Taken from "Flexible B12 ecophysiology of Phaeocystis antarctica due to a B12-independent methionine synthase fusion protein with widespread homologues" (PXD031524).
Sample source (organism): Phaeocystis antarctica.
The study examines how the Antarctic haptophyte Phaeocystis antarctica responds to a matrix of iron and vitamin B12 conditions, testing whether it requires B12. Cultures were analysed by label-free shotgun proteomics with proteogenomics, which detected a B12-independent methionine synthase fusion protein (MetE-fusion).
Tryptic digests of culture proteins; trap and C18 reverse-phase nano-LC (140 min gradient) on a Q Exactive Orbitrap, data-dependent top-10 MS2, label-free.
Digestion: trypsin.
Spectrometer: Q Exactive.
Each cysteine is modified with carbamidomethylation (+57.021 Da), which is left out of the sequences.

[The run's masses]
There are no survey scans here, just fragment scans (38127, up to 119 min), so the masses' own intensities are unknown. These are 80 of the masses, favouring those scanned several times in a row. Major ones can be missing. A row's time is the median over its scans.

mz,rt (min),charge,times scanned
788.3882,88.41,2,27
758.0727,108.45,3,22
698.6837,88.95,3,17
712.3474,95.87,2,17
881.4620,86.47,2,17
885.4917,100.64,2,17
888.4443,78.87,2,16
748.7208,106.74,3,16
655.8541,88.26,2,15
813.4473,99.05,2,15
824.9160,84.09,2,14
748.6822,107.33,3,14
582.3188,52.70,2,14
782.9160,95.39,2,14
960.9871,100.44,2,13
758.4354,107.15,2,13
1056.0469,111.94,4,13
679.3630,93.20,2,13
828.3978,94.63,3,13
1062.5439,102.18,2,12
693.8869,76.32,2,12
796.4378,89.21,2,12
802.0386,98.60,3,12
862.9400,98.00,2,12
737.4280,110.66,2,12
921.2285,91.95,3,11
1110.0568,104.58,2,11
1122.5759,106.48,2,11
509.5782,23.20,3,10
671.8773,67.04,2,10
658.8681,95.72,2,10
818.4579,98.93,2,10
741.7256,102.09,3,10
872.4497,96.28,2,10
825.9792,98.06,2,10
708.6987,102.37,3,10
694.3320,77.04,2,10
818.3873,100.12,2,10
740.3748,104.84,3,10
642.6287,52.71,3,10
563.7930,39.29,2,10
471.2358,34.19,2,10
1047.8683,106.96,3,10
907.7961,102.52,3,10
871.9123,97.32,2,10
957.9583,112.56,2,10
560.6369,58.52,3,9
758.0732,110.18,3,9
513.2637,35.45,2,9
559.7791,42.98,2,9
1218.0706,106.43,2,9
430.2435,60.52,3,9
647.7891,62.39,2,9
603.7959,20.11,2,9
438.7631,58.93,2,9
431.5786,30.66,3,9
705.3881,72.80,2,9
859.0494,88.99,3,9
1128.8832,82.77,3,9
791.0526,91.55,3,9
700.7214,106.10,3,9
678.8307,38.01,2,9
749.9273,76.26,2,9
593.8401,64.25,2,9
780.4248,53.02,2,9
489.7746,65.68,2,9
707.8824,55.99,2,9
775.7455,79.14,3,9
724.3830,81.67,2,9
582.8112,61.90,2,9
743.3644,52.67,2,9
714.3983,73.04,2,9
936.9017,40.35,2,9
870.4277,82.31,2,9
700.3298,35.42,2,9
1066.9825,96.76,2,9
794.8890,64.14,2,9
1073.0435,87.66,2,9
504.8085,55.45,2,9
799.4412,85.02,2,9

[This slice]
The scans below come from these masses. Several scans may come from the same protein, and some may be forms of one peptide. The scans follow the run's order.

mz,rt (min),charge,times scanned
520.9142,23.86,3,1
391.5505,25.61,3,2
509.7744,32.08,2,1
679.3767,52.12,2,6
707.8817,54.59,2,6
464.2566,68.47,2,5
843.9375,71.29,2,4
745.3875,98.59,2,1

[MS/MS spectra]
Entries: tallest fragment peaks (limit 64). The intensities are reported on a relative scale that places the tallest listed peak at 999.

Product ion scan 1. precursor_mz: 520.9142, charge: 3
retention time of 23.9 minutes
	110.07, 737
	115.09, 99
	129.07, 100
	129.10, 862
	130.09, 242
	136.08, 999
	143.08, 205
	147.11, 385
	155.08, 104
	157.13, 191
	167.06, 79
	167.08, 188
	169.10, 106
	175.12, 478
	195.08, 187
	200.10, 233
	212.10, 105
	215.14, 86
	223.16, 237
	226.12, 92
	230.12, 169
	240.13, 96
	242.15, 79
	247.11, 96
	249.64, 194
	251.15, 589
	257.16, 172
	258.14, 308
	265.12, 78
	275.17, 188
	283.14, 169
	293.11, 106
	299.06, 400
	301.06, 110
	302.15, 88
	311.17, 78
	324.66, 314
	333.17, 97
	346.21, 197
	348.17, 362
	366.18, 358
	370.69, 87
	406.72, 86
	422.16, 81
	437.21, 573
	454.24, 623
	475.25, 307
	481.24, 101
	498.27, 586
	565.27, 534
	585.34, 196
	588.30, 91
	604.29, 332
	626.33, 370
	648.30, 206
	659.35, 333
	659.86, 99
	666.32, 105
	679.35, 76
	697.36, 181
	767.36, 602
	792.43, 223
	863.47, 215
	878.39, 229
Shortlist:
#1 HLDAQTQYEEAQK	almost certain
From: Uncharacterized protein (PANT1444_LOCUS7040, A0A7S0HHF4)
Labelled peaks: 110.07 (Imm-H), 129.10 (y1-H2O+), 130.09 (y1-NH3+), 136.08 (Imm-Y), 147.11 (y1+), 200.10 (int AQ), 212.10 (int QT-H2O), 223.16 (a2+), 230.12 (int QT), 251.15 (b2+), 257.16 (y2-H2O+), 258.14 (y2-NH3+), 265.12 (int YE-CO), 275.17 (y2+), 283.14 (b5++), 293.11 (int YE), 324.66 (b6-H2O++), 346.21 (y3+), 348.17 (b3-H2O+), 366.18 (b3+), 422.16 (int YEE), 437.21 (b4+), 475.25 (y4+), 565.27 (b5+), 604.29 (y5+), 648.30 (b6-H2O+), 666.32 (b6+), 767.36 (y6+), 878.39 (y7-NH3+)

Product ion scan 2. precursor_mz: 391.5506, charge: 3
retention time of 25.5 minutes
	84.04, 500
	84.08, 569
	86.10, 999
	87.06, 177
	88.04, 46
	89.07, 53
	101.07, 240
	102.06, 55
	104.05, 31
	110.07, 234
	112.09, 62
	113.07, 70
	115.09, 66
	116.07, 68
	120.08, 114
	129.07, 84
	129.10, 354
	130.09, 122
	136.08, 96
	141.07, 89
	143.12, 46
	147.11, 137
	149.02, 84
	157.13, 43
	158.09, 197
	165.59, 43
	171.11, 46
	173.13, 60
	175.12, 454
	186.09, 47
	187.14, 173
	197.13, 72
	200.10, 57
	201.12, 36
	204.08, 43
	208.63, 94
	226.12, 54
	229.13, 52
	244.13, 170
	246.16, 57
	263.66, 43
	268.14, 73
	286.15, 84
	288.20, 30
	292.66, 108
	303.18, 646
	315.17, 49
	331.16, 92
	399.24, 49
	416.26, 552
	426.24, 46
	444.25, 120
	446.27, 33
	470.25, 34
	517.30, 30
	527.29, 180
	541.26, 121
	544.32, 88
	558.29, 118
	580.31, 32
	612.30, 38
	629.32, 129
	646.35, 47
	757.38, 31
Shortlist:
#1 TANSLAAVAAGAR	more likely than not
From: 2-isopropylmalate synthase (PANT1444_LOCUS5133, A0A7S0E825), if the peptide is right
Labelled peaks: 86.10 (Imm-L/I), 87.06 (Imm-N), 112.09 (Imm-R-NH3), 158.09 (y1-NH3+), 175.12 (y1+), 200.10 (int AAG), 229.13 (y2-NH3+), 246.16 (y2+), 286.15 (y3-NH3+), 303.18 (y3+), 315.17 (int NSL), 527.29 (y6-NH3+), 541.26 (b6-NH3+), 544.32 (y6+), 558.29 (b6+), 612.30 (b7-NH3+), 629.32 (b7+)

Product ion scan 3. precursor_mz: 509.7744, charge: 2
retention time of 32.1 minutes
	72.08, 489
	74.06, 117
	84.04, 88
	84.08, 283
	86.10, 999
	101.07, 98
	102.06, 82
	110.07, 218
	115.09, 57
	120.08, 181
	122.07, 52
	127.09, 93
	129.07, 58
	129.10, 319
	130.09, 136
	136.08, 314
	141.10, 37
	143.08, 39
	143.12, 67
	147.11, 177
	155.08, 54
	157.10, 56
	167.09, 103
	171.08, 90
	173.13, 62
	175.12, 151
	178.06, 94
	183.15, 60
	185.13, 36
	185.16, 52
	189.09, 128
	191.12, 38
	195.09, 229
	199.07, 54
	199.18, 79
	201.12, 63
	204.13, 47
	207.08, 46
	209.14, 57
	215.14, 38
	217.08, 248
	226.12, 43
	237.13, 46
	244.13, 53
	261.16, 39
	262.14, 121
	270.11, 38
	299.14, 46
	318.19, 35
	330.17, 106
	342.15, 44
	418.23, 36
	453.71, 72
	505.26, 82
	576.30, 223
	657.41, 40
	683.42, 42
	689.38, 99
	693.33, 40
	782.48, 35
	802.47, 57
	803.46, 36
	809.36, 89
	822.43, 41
Shortlist:
#1 TDLIASGVDK	almost certain
From: Major facilitator superfamily (MFS) profile domain-containing protein (PANT1444_LOCUS10284, A0A7S0EQ20)
Labelled peaks: 72.08 (Imm-V), 74.06 (a1+), 84.08 (Imm-K-NH3), 86.10 (Imm-L/I), 129.10 (y1-H2O+), 130.09 (y1-NH3+), 147.11 (y1+), 157.10 (int GV), 185.13 (int IA), 189.09 (a2+), 199.07 (b2-H2O+), 217.08 (b2+), 244.13 (y2-H2O+), 262.14 (y2+), 330.17 (b3+), 418.23 (y4+), 505.26 (y5+), 576.30 (y6+), 689.38 (y7+), 802.47 (y8+)

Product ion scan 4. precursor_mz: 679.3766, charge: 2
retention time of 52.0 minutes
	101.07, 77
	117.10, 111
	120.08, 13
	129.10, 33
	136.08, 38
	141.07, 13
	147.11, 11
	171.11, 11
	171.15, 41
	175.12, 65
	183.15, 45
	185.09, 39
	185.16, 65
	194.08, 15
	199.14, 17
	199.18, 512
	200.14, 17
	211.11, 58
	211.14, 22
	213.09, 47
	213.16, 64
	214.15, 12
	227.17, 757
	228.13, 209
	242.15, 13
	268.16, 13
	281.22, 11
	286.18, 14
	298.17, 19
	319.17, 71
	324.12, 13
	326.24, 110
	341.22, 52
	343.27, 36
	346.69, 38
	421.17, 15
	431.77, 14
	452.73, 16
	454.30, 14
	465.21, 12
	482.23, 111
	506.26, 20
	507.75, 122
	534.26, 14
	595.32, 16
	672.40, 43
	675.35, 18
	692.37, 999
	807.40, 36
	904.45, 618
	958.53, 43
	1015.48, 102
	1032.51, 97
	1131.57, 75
Shortlist:
#1 ILVQPDPIYGSR	almost certain
From: Ribosomal protein S7 (rps7, G9FI85)
Labelled peaks: 101.07 (Imm-Q), 136.08 (Imm-Y), 175.12 (y1+), 183.15 (int PI-CO), 185.09 (int PD-CO), 185.16 (int LV-CO), 199.18 (a2+), 200.14 (int VQ-CO), 211.14 (int PI), 213.09 (int PD), 213.16 (int LV), 227.17 (b2+), 228.13 (int VQ), 319.17 (y3+), 326.24 (b3+), 341.22 (int LVQ), 346.69 (y6++), 452.73 (y8++), 454.30 (b4+), 465.21 (y4-NH3+), 482.23 (y4+), 507.75 (y9-H2O++), 595.32 (y5+), 675.35 (y6-NH3+), 692.37 (y6+), 807.40 (y7+), 904.45 (y8+), 1015.48 (y9-NH3+), 1032.51 (y9+), 1131.57 (y10+)

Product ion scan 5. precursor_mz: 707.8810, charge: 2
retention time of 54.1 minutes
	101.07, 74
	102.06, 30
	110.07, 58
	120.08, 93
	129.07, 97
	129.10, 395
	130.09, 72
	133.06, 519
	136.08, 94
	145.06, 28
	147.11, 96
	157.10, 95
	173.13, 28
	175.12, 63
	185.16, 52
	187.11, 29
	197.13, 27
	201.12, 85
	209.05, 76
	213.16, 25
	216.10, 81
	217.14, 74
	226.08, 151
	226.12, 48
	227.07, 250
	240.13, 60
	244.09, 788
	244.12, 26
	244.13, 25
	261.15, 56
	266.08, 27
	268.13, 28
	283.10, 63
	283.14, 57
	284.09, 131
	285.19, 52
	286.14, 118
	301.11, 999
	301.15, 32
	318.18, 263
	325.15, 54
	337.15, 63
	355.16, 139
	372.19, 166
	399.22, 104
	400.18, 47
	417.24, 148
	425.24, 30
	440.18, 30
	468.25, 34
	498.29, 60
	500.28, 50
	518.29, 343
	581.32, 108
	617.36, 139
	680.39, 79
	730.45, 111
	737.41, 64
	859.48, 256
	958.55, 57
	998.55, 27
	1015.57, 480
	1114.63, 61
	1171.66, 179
Shortlist:
#1 ENGVLKELDLER	highly likely
From: Uncharacterized protein (PANT1444_LOCUS3637, A0A7S0E7W9)
Labelled peaks: 102.06 (a1+), 129.10 (int GV-CO), 157.10 (int GV), 175.12 (y1+), 185.16 (int VL-CO), 213.16 (int VL), 216.10 (a2+), 226.08 (b2-H2O+), 227.07 (b2-NH3+), 244.09 (b2+), 283.10 (b3-H2O+), 284.09 (b3-NH3+), 301.11 (b3+), 372.19 (a4+), 400.18 (b4+), 417.24 (y3+), 998.55 (y8-NH3+), 1015.57 (y8+), 1114.63 (y9+), 1171.66 (y10+)

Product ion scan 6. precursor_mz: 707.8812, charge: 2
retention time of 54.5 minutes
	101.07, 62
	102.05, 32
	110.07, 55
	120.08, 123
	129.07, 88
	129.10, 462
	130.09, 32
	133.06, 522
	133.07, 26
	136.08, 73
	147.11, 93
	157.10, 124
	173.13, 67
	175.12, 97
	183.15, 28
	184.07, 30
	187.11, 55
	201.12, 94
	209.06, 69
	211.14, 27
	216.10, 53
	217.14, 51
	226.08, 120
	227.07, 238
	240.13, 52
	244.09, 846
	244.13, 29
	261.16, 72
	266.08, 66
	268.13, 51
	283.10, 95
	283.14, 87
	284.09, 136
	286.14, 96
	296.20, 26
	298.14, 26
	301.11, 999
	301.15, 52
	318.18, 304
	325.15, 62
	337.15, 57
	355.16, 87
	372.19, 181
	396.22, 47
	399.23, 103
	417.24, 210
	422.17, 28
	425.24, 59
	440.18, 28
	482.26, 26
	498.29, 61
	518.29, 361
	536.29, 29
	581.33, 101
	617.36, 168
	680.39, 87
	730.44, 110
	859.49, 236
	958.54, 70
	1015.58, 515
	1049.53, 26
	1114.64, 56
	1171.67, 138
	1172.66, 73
Same precursor as scan 5 and at about the same time. The peaks in common include that scan's b2+, b3+, y1+, y3+, y8+, y9+ and y10+.
Shortlist:
#1 ENGVLKELDLER	highly likely
From: Uncharacterized protein (PANT1444_LOCUS3637, A0A7S0E7W9)
Labelled peaks: 102.05 (a1+), 129.10 (int GV-CO), 157.10 (int GV), 175.12 (y1+), 216.10 (a2+), 226.08 (b2-H2O+), 227.07 (b2-NH3+), 244.09 (b2+), 283.10 (b3-H2O+), 284.09 (b3-NH3+), 301.11 (b3+), 417.24 (y3+), 1015.58 (y8+), 1114.64 (y9+), 1171.67 (y10+)

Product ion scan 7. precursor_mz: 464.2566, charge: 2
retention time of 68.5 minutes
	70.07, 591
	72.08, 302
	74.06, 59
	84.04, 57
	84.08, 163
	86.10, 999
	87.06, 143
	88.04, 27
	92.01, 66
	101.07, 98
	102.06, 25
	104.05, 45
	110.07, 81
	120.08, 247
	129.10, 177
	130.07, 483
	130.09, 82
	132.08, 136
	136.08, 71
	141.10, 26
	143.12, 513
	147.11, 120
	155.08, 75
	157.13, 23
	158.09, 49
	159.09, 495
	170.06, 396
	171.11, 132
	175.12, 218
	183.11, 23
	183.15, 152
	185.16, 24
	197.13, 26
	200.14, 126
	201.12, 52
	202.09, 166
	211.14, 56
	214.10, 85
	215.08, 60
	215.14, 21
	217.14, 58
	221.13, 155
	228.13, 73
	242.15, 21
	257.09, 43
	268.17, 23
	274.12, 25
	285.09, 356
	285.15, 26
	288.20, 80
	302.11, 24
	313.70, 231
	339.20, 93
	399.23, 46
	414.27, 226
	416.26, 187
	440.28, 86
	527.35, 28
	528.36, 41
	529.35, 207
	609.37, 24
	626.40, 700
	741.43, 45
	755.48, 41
Shortlist:
#1 WDPLQIR	almost certain
From: Uncharacterized protein (PANT1444_LOCUS4317, A0A7S0E5Z5)
Labelled peaks: 70.07 (Imm-P), 84.04 (Imm-Q-NH3), 86.10 (Imm-L/I), 88.04 (Imm-D), 101.07 (Imm-Q), 158.09 (y1-NH3+), 159.09 (Imm-W), 175.12 (y1+), 183.15 (int PL-CO), 211.14 (int PL), 242.15 (int LQ), 274.12 (a2+), 288.20 (y2+), 302.11 (b2+), 313.70 (y5++), 339.20 (int PLQ), 399.23 (y3-NH3+), 416.26 (y3+), 529.35 (y4+), 609.37 (y5-NH3+), 626.40 (y5+), 741.43 (y6+)

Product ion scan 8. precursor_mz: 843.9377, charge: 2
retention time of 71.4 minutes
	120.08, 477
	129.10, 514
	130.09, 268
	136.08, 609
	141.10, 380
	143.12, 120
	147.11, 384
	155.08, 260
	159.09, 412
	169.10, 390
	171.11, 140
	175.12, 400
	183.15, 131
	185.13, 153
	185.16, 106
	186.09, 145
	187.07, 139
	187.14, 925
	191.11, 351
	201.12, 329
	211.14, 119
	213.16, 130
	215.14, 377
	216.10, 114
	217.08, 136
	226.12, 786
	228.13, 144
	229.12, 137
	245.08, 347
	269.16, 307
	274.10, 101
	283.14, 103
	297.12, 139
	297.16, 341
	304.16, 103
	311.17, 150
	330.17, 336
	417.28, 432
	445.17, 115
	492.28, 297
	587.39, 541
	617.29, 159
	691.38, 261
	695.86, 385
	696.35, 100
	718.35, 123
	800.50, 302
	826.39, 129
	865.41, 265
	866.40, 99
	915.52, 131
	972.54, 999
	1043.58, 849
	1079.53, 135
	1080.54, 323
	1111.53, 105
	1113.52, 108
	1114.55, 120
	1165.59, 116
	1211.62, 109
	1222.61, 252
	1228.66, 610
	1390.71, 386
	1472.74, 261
Shortlist:
#1 APGAPAGGGGSIGFMQALK	highly likely
From: Major facilitator superfamily (MFS) profile domain-containing protein (PANT1444_LOCUS10284, A0A7S0EQ20)
Labelled peaks: 120.08 (Imm-F), 129.10 (y1-H2O+), 130.09 (y1-NH3+), 141.10 (a2+), 147.11 (y1+), 169.10 (b2+), 186.09 (int AGG), 226.12 (b3+), 269.16 (a4+), 283.14 (int PAGG), 297.16 (b4+), 695.86 (y15++), 1079.53 (b14-H2O+), 1165.59 (y12+), 1222.61 (y13+), 1390.71 (y15+)

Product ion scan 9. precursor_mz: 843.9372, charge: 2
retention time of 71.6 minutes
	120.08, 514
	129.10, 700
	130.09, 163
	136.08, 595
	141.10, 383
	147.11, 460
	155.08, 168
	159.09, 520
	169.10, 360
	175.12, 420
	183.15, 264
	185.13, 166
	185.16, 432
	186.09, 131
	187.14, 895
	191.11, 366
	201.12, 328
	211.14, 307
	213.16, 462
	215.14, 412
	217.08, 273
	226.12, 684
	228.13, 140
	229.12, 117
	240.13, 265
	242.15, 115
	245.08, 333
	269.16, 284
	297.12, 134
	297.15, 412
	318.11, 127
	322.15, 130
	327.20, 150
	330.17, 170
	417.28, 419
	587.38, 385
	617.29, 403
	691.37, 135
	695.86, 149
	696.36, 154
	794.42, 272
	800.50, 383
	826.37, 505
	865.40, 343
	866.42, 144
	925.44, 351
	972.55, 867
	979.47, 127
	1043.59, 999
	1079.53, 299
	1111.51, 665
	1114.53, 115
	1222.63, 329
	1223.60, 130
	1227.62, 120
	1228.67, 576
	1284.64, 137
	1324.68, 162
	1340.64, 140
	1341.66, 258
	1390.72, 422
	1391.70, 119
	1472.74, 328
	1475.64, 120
Same precursor as scan 8 and at about the same time. Shared peaks include scan 8's b2+, b3+, b4+, y1+, y13+, y15+ and y15++.
Shortlist:
#1 APGAPAGGGGSIGFMQALK	highly likely
From: Major facilitator superfamily (MFS) profile domain-containing protein (PANT1444_LOCUS10284, A0A7S0EQ20)
Labelled peaks: 120.08 (Imm-F), 129.10 (y1-H2O+), 130.09 (y1-NH3+), 141.10 (a2+), 147.11 (y1+), 169.10 (b2+), 186.09 (int AGG), 226.12 (b3+), 240.13 (int APA), 269.16 (a4+), 297.15 (b4+), 695.86 (y15++), 696.36 (y15++ iso1), 794.42 (y7+), 1079.53 (b14-H2O+), 1222.63 (y13+), 1390.72 (y15+)
Probable second peptide in the scan: VLNSYWVAQDAMYK (2+, m/z 844.41): 213.16 (b2+), 327.20 (b3+), 826.37 (y7+), 925.44 (y8+), 1111.51 (y9+)

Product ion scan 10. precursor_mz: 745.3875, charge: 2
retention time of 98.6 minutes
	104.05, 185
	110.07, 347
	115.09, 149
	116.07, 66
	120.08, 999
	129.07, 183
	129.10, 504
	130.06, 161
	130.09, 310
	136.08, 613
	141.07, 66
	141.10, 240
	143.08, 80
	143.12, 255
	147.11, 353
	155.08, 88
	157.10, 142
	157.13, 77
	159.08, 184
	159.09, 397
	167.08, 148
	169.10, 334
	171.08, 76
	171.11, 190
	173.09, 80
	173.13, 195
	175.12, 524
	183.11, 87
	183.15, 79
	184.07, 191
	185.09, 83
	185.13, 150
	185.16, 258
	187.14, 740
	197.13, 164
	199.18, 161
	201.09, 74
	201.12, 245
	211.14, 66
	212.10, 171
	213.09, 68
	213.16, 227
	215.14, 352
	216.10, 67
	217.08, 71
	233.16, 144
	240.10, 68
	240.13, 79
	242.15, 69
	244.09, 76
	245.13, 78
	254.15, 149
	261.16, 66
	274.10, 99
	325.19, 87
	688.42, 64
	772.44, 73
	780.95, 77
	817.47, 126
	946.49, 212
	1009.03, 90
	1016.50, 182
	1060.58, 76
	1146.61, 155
Shortlist:
#1 AGNTSLEEVVMALR	highly likely
From: 2-isopropylmalate synthase (PANT1444_LOCUS5133, A0A7S0E825)
Labelled peaks: 104.05 (Imm-M), 129.07 (b2+), 175.12 (y1+), 688.42 (y6+), 817.47 (y7+), 946.49 (y8+), 1146.61 (y10+)

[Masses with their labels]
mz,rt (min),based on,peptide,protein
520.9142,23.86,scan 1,HLDAQTQYEEAQK,Uncharacterized protein (A0A7S0HHF4)
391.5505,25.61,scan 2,TANSLAAVAAGAR (uncertain),"2-isopropylmalate synthase (A0A7S0E825), if the peptide is right"
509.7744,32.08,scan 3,TDLIASGVDK,Major facilitator superfamily (MFS) profile domain-containing protein (A0A7S0EQ20)
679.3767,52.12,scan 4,ILVQPDPIYGSR,rps7
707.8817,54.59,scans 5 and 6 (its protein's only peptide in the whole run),ENGVLKELDLER,Uncharacterized protein (A0A7S0E7W9) (rests on one peptide)
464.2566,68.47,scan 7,WDPLQIR,Uncharacterized protein (A0A7S0E5Z5)
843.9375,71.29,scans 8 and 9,APGAPAGGGGSIGFMQALK,Major facilitator superfamily (MFS) profile domain-containing protein (A0A7S0EQ20)
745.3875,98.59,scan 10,AGNTSLEEVVMALR,2-isopropylmalate synthase (A0A7S0E825)

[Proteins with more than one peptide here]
- Scans 3, 8 and 9: 2 peptides of Major facilitator superfamily (MFS) profile domain-containing protein (PANT1444_LOCUS10284, A0A7S0EQ20). These scans cover residues 47-56 and 225-243 of its 442 residues.